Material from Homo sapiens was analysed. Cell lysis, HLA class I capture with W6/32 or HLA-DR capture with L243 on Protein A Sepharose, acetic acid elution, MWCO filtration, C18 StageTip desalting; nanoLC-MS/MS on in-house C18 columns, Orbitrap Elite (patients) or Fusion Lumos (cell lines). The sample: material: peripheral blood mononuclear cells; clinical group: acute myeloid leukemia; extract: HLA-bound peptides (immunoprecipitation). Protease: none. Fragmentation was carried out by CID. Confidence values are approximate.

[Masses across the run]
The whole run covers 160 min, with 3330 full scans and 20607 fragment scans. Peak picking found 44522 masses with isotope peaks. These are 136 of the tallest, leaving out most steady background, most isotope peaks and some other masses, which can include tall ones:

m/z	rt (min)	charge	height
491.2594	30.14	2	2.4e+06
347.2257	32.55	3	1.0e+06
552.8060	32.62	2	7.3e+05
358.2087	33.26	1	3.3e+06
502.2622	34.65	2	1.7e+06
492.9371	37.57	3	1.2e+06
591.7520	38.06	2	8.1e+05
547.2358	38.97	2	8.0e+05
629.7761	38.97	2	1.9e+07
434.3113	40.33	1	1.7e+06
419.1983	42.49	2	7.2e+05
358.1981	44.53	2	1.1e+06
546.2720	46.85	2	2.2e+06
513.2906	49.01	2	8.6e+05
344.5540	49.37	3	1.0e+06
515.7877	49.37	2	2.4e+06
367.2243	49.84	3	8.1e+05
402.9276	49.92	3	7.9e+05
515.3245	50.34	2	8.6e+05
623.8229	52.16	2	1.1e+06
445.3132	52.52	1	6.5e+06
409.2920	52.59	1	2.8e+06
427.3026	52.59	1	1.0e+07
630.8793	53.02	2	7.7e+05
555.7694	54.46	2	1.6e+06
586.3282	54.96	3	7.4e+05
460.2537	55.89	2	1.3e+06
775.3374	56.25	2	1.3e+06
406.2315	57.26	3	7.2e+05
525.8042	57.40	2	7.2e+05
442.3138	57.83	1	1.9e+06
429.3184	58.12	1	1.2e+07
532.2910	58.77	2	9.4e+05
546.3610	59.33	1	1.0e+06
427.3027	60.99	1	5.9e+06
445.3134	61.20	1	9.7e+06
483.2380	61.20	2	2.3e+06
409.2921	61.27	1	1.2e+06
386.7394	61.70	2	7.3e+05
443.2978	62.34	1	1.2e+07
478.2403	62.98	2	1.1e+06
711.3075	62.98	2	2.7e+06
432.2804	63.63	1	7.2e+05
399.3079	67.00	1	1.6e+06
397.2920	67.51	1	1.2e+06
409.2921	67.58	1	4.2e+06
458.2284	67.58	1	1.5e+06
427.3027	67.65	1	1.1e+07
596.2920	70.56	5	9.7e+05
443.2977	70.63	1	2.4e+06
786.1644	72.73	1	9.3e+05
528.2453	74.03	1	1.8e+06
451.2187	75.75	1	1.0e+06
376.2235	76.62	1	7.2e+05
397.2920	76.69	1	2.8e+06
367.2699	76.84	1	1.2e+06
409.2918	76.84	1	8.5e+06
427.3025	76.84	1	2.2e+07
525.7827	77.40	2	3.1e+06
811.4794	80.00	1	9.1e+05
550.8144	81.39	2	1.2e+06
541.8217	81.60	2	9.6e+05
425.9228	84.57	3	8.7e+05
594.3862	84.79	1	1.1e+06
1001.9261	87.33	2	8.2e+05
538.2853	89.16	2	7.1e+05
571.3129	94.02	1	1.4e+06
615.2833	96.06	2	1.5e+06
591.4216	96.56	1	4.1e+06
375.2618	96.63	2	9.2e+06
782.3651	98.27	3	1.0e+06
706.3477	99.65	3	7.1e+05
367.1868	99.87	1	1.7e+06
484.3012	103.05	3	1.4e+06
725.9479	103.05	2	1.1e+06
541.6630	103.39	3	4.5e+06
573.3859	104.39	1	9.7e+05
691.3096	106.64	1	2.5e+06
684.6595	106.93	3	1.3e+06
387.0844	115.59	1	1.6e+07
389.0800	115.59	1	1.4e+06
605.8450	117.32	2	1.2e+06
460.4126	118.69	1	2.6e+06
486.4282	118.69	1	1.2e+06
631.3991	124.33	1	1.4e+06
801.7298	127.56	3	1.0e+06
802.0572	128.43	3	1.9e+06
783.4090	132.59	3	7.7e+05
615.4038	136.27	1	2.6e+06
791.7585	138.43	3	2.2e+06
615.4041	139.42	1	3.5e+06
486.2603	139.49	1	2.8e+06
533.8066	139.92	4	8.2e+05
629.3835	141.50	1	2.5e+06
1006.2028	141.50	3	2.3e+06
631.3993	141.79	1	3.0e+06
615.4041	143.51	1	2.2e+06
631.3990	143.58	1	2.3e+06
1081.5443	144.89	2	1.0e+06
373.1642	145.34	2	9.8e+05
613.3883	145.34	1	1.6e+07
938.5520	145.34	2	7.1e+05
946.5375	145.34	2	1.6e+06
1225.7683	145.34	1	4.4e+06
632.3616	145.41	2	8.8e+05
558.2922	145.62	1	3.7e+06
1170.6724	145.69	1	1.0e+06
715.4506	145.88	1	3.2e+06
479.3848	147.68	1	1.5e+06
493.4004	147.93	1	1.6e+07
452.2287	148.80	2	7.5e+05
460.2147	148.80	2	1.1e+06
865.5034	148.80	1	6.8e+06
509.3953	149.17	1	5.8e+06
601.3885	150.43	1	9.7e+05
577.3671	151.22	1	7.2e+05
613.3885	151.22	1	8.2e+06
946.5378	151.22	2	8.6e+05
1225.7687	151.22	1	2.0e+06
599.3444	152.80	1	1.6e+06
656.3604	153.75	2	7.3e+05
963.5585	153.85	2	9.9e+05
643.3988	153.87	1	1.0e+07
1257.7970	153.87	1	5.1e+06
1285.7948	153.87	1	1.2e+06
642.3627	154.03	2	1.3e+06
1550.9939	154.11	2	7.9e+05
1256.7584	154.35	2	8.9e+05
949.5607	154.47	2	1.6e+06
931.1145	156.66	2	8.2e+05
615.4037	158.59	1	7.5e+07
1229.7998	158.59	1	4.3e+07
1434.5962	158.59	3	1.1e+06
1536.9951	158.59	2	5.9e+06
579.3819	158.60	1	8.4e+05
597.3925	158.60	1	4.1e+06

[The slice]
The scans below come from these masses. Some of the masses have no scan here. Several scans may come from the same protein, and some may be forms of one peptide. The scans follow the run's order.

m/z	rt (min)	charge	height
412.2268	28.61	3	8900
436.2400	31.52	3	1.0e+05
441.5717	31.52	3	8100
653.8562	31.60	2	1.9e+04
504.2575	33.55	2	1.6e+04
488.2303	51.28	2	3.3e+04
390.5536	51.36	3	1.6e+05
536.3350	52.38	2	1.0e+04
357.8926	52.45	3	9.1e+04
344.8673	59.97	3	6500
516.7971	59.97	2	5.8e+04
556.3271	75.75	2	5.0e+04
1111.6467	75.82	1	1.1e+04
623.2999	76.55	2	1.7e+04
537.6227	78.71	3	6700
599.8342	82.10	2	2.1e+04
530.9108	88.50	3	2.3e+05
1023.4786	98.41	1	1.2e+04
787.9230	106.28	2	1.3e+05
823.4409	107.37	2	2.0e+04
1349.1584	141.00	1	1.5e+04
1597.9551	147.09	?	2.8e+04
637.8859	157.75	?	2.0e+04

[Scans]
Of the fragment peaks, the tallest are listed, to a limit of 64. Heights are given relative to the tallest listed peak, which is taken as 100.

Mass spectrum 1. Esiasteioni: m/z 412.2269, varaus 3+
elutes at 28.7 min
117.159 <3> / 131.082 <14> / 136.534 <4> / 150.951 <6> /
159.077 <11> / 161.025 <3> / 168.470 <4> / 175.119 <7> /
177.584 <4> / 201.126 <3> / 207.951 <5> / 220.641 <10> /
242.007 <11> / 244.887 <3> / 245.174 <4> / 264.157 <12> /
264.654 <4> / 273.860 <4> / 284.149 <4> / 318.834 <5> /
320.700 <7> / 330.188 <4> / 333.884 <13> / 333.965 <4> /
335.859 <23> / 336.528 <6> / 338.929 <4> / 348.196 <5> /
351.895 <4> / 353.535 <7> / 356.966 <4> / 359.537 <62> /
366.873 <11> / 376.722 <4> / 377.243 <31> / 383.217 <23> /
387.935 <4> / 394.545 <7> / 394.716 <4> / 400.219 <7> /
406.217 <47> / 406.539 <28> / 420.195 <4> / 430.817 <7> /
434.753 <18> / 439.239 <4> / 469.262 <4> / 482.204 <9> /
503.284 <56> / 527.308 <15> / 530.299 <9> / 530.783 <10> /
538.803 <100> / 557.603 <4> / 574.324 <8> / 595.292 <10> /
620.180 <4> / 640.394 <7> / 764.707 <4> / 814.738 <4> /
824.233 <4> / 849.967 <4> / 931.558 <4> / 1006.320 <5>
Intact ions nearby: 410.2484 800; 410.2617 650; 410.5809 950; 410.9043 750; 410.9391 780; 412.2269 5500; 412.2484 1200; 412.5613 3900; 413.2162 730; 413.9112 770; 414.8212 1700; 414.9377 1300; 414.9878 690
Candidates, best first:
#1 SAAHDILSHKR [99%]
Peaks accounted for: [(538.803, "y9(2+)"), (359.537, "y9(3+)"), (503.284, "y8(2+)"), (377.243, "y6(2+)"), (335.859, "y8(3+)"), (383.217, "y10(3+)"), (434.753, "y7(2+)"), (527.308, "y4"), (131.082, "a2"), (264.157, "y4(2+)"), (159.077, "b2"), (220.641, "y3(2+)"), (530.783, "b10(2+)"), (595.292, "b6"), (482.204, "b5"), (530.299, "y9-17(2+)"), (574.324, "y10(2+)"), (320.700, "y5(2+)"), (175.119, "y1"), (640.394, "y5"), (201.126, "int(LS)")]

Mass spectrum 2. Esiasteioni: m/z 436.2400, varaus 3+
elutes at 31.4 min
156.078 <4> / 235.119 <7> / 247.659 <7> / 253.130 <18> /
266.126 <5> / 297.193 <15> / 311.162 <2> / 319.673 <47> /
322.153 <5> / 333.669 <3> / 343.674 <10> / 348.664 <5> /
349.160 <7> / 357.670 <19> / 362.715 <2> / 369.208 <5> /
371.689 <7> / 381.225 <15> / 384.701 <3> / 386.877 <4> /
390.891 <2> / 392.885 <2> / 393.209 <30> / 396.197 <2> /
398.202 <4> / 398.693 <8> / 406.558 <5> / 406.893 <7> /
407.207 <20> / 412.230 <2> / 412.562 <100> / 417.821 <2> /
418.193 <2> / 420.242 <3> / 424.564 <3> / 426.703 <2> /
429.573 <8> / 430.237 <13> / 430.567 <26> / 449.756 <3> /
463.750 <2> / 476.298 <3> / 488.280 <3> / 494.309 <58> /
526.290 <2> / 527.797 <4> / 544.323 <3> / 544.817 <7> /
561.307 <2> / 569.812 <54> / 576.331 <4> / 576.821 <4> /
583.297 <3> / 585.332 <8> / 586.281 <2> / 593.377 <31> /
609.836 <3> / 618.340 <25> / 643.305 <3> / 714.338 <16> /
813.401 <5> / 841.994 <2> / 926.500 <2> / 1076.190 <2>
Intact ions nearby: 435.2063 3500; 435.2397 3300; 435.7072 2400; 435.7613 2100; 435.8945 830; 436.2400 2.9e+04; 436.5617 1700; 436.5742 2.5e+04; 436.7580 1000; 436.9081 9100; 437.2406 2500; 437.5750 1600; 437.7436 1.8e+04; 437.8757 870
Candidates, best first:
#1 APSRNGMVLKPH [99%]
Peaks accounted for: [(412.562, "y11(3+)"), (494.309, "y4"), (569.812, "y10(2+)"), (593.377, "y5"), (430.567, "precursor-17(3+)"), (618.340, "y11(2+)"), (407.207, "b8(2+)"), (357.670, "b7(2+)"), (253.130, "y2"), (714.338, "b7"), (297.193, "y5(2+)"), (381.225, "y3"), (430.237, "precursor-18(3+)"), (398.693, "b8-17(2+)"), (235.119, "y2-18"), (247.659, "y4(2+)"), (349.160, "b7-17(2+)"), (348.664, "b7-18(2+)"), (813.401, "b8"), (398.202, "b8-18(2+)"), (527.797, "b10(2+)"), (156.078, "y1"), (583.297, "b6"), (476.298, "y4-18"), (643.305, "int(PSRNGM)"), (412.230, "b4"), (526.290, "y9(2+)"), (561.307, "y10-17(2+)"), (926.500, "b9"), (362.715, "y6(2+)"), (463.750, "b9(2+)")]

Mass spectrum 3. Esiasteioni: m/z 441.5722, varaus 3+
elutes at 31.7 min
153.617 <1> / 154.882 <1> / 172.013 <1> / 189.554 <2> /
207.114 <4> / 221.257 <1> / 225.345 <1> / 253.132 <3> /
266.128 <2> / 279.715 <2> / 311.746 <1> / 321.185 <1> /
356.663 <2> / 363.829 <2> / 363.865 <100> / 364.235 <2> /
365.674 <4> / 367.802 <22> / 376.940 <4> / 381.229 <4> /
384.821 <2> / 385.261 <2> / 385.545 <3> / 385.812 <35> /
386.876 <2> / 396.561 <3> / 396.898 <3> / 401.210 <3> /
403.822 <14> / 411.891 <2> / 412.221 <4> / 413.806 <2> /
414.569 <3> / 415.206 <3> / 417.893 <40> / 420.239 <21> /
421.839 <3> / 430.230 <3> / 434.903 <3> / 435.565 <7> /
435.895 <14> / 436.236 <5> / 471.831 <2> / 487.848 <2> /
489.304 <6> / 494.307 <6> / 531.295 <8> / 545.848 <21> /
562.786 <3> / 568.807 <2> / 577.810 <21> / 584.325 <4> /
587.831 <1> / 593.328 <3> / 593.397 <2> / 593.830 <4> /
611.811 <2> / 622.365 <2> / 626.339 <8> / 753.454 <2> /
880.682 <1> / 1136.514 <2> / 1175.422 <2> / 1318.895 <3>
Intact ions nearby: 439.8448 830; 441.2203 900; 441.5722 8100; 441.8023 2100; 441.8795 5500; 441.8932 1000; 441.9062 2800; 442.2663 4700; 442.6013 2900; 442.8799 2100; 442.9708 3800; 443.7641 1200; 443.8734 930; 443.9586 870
Relative to scan 2, the neutral mass is about 16.00 Da heavier. Recurring here: scan 2's y2, y3 and y4. Moved by the same mass, divided by the ion's charge: scan 2's b7(2+) to 365.674, b8(2+) to 415.206, y10(2+) to 577.810, y11(2+) to 626.339, y11(3+) to 417.893.
Candidates, best first:
#1 APSRNGM[Oxidation]VLKPH [99%]
Peaks accounted for: [(417.893, "y11(3+)"), (420.239, "precursor-64(3+)"), (577.810, "y10(2+)"), (435.895, "precursor-17(3+)"), (626.339, "y11(2+)"), (435.565, "precursor-18(3+)"), (494.307, "y4"), (381.229, "y3"), (584.325, "b11(2+)"), (365.674, "b7(2+)"), (415.206, "b8(2+)"), (253.132, "y2"), (385.545, "y10(3+)"), (568.807, "y10-18(2+)"), (356.663, "b7-18(2+)")]

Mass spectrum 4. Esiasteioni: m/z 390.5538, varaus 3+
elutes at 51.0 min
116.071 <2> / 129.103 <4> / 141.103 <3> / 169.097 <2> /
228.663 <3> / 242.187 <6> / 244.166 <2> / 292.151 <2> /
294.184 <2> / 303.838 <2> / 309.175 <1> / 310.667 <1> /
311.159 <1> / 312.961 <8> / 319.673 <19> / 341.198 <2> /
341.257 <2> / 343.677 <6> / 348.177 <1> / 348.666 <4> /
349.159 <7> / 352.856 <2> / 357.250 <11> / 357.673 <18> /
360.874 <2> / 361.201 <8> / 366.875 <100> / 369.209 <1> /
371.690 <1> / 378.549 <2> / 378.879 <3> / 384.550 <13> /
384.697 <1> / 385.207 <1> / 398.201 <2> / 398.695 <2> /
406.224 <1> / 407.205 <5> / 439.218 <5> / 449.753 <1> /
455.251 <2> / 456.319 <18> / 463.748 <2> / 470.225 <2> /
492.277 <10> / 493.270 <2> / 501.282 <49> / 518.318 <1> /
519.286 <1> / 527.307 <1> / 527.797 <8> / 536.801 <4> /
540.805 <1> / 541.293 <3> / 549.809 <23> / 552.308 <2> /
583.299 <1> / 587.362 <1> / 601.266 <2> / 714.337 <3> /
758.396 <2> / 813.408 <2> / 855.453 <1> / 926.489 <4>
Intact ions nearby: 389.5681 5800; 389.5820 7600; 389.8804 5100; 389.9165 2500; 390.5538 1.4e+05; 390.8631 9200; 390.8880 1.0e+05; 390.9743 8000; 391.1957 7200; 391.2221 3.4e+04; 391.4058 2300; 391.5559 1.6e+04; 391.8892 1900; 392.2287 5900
Relative to scan 2, this peptide measures about 137.06 Da lighter. Recurring here: that scan's b6, b7, b7(2+), b8, b8(2+), b9, b9(2+) and b10(2+). Shifted by that mass, divided by the ion's charge: that scan's y2 to 116.071 (y1 here), y3 to 244.166 (y2 here), y4 to 357.250 (y3 here), y5 to 456.319 (y4 here), y5(2+) to 228.663 (y4(2+) here).
Candidates, best first:
#1 APSRNGMVLKP [99%]
Peaks accounted for: [(366.875, "y10(3+)"), (501.282, "y9(2+)"), (549.809, "y10(2+)"), (357.673, "b7(2+)"), (456.319, "y4"), (384.550, "precursor-18(3+)"), (357.250, "y3"), (492.277, "y9-18(2+)"), (527.797, "b10(2+)"), (349.159, "b7-17(2+)"), (242.187, "int(LK)"), (407.205, "b8(2+)"), (926.489, "b9"), (348.666, "b7-18(2+)"), (541.293, "y10-17(2+)"), (141.103, "a2"), (228.663, "y4(2+)"), (714.337, "b7"), (398.695, "b8-17(2+)"), (169.097, "b2"), (813.408, "b8"), (463.748, "b9(2+)"), (116.071, "y1"), (244.166, "y2"), (292.151, "b6(2+)"), (341.257, "int(VLK)"), (294.184, "y5(2+)"), (398.201, "b8-18(2+)"), (587.362, "y5"), (519.286, "b10-17(2+)"), (583.299, "b6"), (540.805, "y10-18(2+)")]

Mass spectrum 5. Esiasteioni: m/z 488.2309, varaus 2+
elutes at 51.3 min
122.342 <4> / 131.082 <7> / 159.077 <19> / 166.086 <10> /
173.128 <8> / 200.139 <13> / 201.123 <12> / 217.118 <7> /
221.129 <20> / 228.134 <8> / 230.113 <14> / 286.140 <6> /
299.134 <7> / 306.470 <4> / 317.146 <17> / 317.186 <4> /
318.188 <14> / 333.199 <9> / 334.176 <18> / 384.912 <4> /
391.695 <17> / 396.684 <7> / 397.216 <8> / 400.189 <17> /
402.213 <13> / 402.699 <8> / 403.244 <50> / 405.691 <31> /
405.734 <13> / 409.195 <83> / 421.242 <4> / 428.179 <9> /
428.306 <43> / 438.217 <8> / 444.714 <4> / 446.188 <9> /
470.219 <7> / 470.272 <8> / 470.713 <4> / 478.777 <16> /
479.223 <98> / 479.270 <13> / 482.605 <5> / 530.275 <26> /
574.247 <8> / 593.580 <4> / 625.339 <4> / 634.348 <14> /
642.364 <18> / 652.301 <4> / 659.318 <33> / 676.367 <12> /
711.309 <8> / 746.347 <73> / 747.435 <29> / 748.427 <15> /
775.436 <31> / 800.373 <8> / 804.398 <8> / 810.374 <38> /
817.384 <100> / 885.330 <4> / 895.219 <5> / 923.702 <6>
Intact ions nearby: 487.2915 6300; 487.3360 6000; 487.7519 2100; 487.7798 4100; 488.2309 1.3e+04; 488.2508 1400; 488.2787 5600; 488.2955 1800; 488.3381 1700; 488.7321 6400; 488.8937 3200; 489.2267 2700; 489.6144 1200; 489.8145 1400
Candidates, best first:
#1 SAASEQHVF [99%]
Peaks accounted for: [(817.384, "y7"), (479.223, "precursor-18(2+)"), (409.195, "y7(2+)"), (746.347, "y6"), (810.374, "b8"), (659.318, "y5"), (405.691, "b8(2+)"), (530.275, "y4"), (159.077, "b2"), (317.146, "b4"), (400.189, "y7-18(2+)"), (230.113, "b3"), (402.213, "y3"), (166.086, "y1"), (428.179, "b5-18"), (446.188, "b5"), (574.247, "b6"), (711.309, "b7"), (299.134, "b4-18"), (396.684, "b8-18(2+)"), (131.082, "a2"), (444.714, "y8(2+)")]

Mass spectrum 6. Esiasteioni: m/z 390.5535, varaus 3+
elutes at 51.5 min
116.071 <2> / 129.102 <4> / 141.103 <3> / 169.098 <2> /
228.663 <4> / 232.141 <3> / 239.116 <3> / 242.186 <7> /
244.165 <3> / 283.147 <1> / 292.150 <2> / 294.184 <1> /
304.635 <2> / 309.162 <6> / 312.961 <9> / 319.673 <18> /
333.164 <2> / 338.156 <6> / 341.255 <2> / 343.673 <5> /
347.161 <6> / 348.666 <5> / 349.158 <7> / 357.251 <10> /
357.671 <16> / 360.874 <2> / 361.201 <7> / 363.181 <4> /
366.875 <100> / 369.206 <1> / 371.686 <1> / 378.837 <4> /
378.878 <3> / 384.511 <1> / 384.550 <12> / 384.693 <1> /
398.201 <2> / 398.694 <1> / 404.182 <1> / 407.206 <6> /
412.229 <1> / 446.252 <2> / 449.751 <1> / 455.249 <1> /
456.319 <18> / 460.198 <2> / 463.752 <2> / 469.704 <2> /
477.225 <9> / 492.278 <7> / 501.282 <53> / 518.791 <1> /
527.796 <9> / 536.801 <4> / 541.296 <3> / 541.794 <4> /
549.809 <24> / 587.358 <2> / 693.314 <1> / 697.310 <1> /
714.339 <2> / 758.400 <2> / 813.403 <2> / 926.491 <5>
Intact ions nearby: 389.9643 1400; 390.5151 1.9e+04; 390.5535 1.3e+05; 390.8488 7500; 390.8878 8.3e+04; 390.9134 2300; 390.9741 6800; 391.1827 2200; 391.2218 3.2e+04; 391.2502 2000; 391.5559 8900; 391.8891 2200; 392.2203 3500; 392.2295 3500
The same precursor as scan 4. The peaks in common include that scan's y3, y4, y4(2+), y5, y5(2+), y9(2+), y10(2+) and y10(3+).
Candidates, best first:
#1 APSRNGMVLKP [99%]
Peaks accounted for: [(366.875, "y10(3+)"), (501.282, "y9(2+)"), (549.809, "y10(2+)"), (456.319, "y4"), (357.671, "b7(2+)"), (384.550, "precursor-18(3+)"), (357.251, "y3"), (527.796, "b10(2+)"), (242.186, "int(LK)"), (492.278, "y9-18(2+)"), (349.158, "b7-17(2+)"), (407.206, "b8(2+)"), (926.491, "b9"), (348.666, "b7-18(2+)"), (541.794, "y10-17(2+) isotope"), (228.663, "y4(2+)"), (541.296, "y10-17(2+)"), (141.103, "a2"), (244.165, "y2"), (169.098, "b2"), (714.339, "b7"), (116.071, "y1"), (813.403, "b8"), (292.150, "b6(2+)"), (463.752, "b9(2+)"), (341.255, "int(VLK)"), (398.201, "b8-18(2+)"), (587.358, "y5"), (294.184, "y5(2+)"), (412.229, "b4"), (283.147, "b6-18(2+)"), (518.791, "b10-18(2+)"), (697.310, "b7-17"), (398.694, "b8-17(2+)")]

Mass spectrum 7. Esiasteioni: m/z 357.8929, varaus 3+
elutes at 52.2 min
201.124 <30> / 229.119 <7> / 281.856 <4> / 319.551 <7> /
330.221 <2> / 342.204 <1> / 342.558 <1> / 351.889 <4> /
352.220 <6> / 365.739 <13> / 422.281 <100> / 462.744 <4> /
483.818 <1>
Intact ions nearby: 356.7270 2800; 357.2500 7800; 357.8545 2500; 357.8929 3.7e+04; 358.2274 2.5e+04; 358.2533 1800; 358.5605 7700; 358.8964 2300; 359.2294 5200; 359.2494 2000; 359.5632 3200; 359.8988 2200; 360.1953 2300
Candidates, best first:
#1 DLLASLKRR [90%]
Peaks accounted for: [(422.281, "y7(2+)"), (201.124, "a2"), (365.739, "y6(2+)"), (319.551, "y8(3+)"), (229.119, "b2"), (352.220, "precursor-17(3+)"), (281.856, "y7(3+)"), (351.889, "precursor-18(3+)"), (330.221, "y5(2+)"), (342.204, "b3")]

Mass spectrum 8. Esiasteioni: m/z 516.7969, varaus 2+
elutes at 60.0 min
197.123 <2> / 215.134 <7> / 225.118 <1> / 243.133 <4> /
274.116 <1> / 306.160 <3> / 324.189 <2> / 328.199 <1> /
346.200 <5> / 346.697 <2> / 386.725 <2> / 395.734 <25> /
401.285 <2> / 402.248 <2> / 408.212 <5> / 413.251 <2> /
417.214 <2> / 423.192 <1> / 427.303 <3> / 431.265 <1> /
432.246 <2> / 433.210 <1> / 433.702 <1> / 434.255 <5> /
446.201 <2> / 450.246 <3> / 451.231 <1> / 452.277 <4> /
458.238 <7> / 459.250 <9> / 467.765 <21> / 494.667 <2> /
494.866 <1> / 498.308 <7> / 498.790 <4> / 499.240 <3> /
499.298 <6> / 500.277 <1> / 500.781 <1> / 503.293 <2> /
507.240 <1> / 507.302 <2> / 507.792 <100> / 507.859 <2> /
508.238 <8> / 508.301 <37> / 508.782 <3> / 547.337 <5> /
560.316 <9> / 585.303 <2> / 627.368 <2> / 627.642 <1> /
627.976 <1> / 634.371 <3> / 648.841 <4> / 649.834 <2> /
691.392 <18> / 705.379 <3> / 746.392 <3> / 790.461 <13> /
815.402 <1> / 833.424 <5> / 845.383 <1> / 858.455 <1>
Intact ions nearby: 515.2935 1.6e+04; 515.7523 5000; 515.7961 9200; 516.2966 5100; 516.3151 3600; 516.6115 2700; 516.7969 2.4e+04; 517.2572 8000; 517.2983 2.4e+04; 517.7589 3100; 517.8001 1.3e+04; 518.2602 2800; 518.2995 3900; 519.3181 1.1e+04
Candidates, best first:
#1 EIVGSIKMR [99%]
Peaks accounted for: [(507.792, "precursor-18(2+)"), (395.734, "y7(2+)"), (691.392, "y6"), (790.461, "y7"), (346.200, "y6(2+)"), (434.255, "y3"), (547.337, "y4"), (452.277, "y8(2+)"), (243.133, "b2"), (634.371, "y5"), (306.160, "y2"), (386.725, "y7-18(2+)"), (324.189, "b3-18")]
Likely co-fragmented peptide: AESWGTGRAV, 2+, precursor 517.26. Ions: y4 402.248, y5 503.293, y6 560.316, y7 746.392, y8 833.424

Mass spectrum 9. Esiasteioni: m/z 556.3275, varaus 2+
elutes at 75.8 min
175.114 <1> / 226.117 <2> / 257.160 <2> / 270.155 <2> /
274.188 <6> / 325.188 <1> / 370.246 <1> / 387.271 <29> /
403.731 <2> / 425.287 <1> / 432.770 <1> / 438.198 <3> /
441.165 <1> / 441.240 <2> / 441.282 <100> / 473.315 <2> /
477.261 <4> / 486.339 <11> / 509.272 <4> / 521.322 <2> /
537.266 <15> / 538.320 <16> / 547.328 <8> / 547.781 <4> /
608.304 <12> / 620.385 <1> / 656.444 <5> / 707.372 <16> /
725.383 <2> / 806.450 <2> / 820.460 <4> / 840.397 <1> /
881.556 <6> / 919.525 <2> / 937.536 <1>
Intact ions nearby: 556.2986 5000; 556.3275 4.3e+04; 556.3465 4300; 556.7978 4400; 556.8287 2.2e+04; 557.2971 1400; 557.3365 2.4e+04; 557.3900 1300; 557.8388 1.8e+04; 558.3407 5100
Candidates, best first:
#1 ETPQVAVIVR [99%]
Peaks accounted for: [(441.282, "y8(2+)"), (387.271, "y3"), (707.372, "b7-18"), (537.266, "b5-18"), (608.304, "b6-18"), (486.339, "y4"), (547.328, "precursor-18(2+)"), (881.556, "y8"), (274.188, "y2"), (656.444, "y6"), (820.460, "b8-18"), (438.198, "b4-18"), (725.383, "b7"), (919.525, "b9-18"), (257.160, "y2-17"), (226.117, "int(PQ)"), (432.770, "y8-17(2+)"), (937.536, "b9"), (325.188, "int(PQV)"), (370.246, "y3-17")]

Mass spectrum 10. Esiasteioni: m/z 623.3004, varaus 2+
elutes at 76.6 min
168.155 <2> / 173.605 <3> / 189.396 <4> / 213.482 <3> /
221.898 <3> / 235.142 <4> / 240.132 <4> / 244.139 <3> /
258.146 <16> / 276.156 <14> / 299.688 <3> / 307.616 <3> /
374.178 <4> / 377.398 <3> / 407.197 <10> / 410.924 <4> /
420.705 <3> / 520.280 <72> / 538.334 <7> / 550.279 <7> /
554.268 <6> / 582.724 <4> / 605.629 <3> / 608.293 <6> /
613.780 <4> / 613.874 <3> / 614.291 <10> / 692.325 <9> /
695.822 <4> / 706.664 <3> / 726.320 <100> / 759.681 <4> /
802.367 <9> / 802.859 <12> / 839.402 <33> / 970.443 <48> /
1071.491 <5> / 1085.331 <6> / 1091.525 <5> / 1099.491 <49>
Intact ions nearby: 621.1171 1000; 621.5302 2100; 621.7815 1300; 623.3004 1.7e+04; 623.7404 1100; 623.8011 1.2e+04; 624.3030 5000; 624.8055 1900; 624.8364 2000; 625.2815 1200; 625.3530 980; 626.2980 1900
Candidates, best first:
#1 SRFYGDLMEK [99%]
Peaks accounted for: [(726.320, "b6"), (520.280, "y4"), (1099.491, "b9"), (970.443, "b8"), (839.402, "b7"), (258.146, "y2-18"), (276.156, "y2"), (614.291, "precursor-18(2+)"), (407.197, "y3"), (692.325, "y6"), (554.268, "b4"), (1071.491, "a9"), (374.178, "b3-17"), (244.139, "b2")]

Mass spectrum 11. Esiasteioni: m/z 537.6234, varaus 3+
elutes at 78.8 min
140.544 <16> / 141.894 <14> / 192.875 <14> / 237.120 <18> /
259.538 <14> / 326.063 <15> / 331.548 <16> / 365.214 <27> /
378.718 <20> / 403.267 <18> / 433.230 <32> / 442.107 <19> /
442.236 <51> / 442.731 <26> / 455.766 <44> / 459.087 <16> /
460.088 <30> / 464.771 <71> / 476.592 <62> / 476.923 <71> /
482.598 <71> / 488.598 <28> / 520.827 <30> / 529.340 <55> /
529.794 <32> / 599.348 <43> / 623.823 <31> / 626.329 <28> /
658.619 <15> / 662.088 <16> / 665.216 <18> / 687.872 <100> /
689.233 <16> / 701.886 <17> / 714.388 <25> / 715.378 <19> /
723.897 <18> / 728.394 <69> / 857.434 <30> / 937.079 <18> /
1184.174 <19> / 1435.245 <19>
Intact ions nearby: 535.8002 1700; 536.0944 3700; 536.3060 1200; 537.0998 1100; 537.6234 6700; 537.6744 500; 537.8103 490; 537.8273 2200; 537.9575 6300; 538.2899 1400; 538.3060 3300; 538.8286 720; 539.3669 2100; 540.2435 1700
Candidates, best first:
#1 RVITEEEKNFKAF [99%]
Peaks accounted for: [(687.872, "b11(2+)"), (728.394, "b6"), (442.236, "y7(2+)"), (599.348, "b5"), (433.230, "y7-18(2+)"), (623.823, "b10(2+)"), (857.434, "b7"), (626.329, "y5"), (365.214, "y3"), (714.388, "b12-18(2+)"), (237.120, "y2")]

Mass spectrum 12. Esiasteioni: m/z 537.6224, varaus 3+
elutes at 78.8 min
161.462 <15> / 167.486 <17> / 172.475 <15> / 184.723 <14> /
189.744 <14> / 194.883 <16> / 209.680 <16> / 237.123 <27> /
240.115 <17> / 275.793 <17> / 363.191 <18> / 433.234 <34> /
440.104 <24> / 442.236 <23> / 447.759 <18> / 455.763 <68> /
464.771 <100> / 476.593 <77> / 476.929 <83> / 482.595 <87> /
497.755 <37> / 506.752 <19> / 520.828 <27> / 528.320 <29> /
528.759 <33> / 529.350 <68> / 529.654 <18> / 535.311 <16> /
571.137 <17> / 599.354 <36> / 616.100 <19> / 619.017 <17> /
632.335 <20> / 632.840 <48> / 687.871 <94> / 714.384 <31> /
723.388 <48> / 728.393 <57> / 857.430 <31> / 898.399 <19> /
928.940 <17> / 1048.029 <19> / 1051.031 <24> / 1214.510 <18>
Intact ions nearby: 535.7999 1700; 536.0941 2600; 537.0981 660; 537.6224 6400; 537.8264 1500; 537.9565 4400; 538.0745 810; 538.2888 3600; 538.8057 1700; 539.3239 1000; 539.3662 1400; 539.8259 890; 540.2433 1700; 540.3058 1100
The same precursor as scan 11 and at about the same time. Recurring here: that scan's b5, b6, b7, b11(2+), y2 and y7(2+).
Candidates, best first:
#1 RVITEEEKNFKAF [90%]
Peaks accounted for: [(687.871, "b11(2+)"), (728.393, "b6"), (723.388, "b12(2+)"), (497.755, "y8-18(2+)"), (599.354, "b5"), (433.234, "y7-18(2+)"), (857.430, "b7"), (714.384, "b12-18(2+)"), (237.123, "y2"), (442.236, "y7(2+)"), (506.752, "y8(2+)")]

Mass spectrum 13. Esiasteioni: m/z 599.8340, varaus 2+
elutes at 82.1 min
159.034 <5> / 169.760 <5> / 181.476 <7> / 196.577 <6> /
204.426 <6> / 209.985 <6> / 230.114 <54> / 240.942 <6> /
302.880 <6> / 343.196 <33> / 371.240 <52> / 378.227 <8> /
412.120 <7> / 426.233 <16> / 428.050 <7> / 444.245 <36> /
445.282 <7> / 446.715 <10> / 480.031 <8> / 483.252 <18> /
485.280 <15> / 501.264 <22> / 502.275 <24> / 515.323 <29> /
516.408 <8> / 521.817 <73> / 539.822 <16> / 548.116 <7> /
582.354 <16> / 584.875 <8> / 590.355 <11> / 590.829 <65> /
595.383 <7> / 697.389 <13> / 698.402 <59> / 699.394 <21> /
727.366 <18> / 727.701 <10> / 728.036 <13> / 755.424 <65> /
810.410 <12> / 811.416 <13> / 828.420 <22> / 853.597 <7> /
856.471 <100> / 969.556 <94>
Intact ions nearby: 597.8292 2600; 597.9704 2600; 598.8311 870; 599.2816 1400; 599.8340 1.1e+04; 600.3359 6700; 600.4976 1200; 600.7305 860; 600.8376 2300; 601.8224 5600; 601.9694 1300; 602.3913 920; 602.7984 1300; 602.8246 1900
Candidates, best first:
#1 TQLTGPVMPVR [99%]
Peaks accounted for: [(856.471, "y8"), (969.556, "y9"), (590.829, "precursor-18(2+)"), (755.424, "y7"), (698.402, "y6"), (230.114, "b2"), (371.240, "y3"), (444.245, "b4"), (343.196, "b3"), (501.264, "b5"), (483.252, "b5-18"), (426.233, "b4-18"), (485.280, "y9(2+)"), (697.389, "b7")]

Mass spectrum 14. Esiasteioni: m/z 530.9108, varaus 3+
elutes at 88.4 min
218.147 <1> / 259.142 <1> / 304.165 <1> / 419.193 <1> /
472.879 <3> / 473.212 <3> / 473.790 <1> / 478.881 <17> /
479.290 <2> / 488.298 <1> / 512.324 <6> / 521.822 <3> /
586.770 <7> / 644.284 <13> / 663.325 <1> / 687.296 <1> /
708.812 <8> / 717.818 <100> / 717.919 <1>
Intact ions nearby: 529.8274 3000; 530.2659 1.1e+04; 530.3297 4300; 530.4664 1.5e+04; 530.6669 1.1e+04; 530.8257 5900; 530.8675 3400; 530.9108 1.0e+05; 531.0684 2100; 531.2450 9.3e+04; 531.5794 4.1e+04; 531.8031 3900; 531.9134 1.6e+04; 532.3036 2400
Candidates, best first: no reliable match

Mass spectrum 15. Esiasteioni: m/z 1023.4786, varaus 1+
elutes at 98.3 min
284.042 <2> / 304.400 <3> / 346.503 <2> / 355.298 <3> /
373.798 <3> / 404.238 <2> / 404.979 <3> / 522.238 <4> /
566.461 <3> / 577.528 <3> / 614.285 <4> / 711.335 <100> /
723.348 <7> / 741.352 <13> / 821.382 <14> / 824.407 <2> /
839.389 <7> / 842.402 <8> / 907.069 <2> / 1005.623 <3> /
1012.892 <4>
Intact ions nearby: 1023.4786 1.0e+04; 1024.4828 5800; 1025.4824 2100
Candidates, best first:
#1 SPQPPSFTY [99%]
Peaks accounted for: [(711.335, "y6"), (821.382, "y7-18"), (741.352, "b7"), (842.402, "b8"), (839.389, "y7"), (723.348, "b7-18"), (614.285, "y5"), (824.407, "b8-18")]

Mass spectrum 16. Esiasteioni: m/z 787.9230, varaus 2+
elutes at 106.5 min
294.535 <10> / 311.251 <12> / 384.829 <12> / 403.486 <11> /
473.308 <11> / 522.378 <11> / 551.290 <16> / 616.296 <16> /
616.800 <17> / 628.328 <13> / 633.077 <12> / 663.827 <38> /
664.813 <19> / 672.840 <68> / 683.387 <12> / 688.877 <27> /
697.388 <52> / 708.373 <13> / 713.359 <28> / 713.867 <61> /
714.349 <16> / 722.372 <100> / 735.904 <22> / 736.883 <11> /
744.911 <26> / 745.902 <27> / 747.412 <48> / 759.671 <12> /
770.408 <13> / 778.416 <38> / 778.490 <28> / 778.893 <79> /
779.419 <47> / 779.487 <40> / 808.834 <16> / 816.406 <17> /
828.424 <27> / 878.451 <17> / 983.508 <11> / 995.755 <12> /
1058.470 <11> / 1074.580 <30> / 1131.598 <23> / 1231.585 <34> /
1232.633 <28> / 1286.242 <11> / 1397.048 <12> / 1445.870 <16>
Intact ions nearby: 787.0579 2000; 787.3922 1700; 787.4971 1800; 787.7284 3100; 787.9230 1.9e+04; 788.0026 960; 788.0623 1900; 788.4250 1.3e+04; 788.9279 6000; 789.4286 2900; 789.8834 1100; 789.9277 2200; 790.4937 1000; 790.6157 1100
Against scan 13, the neutral mass is about 376.18 Da heavier. Shared peaks include that scan's b7. Moved by the same mass: that scan's y3 to 747.412 (y6 here), y6 to 1074.580 (y9 here), y7 to 1131.598 (y10 here), y8 to 1232.633 (y11 here).
Candidates, best first:
#1 TQLTGPVMPVRNVY [90%]
Peaks accounted for: [(697.388, "b7"), (747.412, "y6"), (779.419, "precursor-17(2+)"), (1074.580, "y9"), (1232.633, "y11"), (688.877, "b13-17(2+)"), (828.424, "b8"), (1131.598, "y10"), (878.451, "y7"), (551.290, "y4")]

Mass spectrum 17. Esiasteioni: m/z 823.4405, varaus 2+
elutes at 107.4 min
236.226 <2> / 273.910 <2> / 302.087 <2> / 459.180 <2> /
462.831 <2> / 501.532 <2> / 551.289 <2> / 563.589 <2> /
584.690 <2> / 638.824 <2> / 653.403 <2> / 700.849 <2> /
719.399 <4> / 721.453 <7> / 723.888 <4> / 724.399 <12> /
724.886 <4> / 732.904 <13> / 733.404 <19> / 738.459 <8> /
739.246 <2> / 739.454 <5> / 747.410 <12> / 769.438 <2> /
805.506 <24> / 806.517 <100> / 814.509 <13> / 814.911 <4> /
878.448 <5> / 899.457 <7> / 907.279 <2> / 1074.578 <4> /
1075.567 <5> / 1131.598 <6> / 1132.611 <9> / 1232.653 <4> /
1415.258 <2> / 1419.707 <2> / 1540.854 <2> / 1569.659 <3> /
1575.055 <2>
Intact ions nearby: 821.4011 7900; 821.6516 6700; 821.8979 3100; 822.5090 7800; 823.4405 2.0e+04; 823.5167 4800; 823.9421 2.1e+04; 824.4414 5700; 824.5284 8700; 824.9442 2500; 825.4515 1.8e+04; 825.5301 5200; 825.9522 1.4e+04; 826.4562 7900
Against scan 16, this peptide measures about 71.04 Da heavier. Shared peaks include that scan's y4, y6, y7, y9, y10 and y11. Shifted by that mass: that scan's b8 to 899.457 (b9 here).
Candidates, best first:
#1 ATQLTGPVMPVRNVY [99%]
Peaks accounted for: [(733.404, "b14(2+) isotope"), (732.904, "b14(2+)"), (747.410, "y6"), (724.399, "b14-17(2+)"), (899.457, "b9"), (1131.598, "y10"), (878.448, "y7"), (1074.578, "y9"), (723.888, "b14-18(2+)"), (814.911, "precursor-17(2+)"), (1232.653, "y11"), (551.289, "y4")]

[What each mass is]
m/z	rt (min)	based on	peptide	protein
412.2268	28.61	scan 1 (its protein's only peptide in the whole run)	SAAHDILSHKR	CLN3 (rests on one peptide)
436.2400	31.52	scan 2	APSRNGMVLKPH	RPL13
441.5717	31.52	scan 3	APSRNGM[Oxidation]VLKPH	RPL13
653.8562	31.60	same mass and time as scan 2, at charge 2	APSRNGMVLKPH	RPL13
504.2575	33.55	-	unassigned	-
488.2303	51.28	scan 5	SAASEQHVF	DHX38
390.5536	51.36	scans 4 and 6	APSRNGMVLKP	RPL13
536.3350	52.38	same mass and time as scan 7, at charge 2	DLLASLKRR	DHX38
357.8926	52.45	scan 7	DLLASLKRR	DHX38
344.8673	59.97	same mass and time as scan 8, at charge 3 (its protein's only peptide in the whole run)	EIVGSIKMR	AP1M1 (rests on one peptide)
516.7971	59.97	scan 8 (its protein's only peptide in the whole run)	EIVGSIKMR	AP1M1 (rests on one peptide)
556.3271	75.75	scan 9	ETPQVAVIVR	EIF4G1
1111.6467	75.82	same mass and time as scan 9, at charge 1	ETPQVAVIVR	EIF4G1
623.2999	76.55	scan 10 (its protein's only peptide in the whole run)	SRFYGDLMEK	DDX23 (rests on one peptide)
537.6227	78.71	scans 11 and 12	RVITEEEKNFKAF	RPL13
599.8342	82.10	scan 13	TQLTGPVMPVR	RPL13
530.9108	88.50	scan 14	unassigned	-
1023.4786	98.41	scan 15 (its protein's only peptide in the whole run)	SPQPPSFTY	ZYX (rests on one peptide)
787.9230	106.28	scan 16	TQLTGPVMPVRNVY	RPL13
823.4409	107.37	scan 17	ATQLTGPVMPVRNVY	RPL13
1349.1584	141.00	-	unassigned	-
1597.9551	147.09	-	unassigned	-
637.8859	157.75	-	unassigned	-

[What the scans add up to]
- Scans 2, 3, 4, 6, 11, 12, 13, 16 and 17: 6 peptides of Large ribosomal subunit protein eL13 (RPL13, P26373). These scans cover residues 2-13, 147-161 and 167-179 of its 211 residues.
- Scans 5 and 7: 2 peptides of Pre-mRNA-splicing factor ATP-dependent RNA helicase PRP16 (DHX38, Q92620). These scans cover residues 31-39 and 52-60 of its 1227 residues.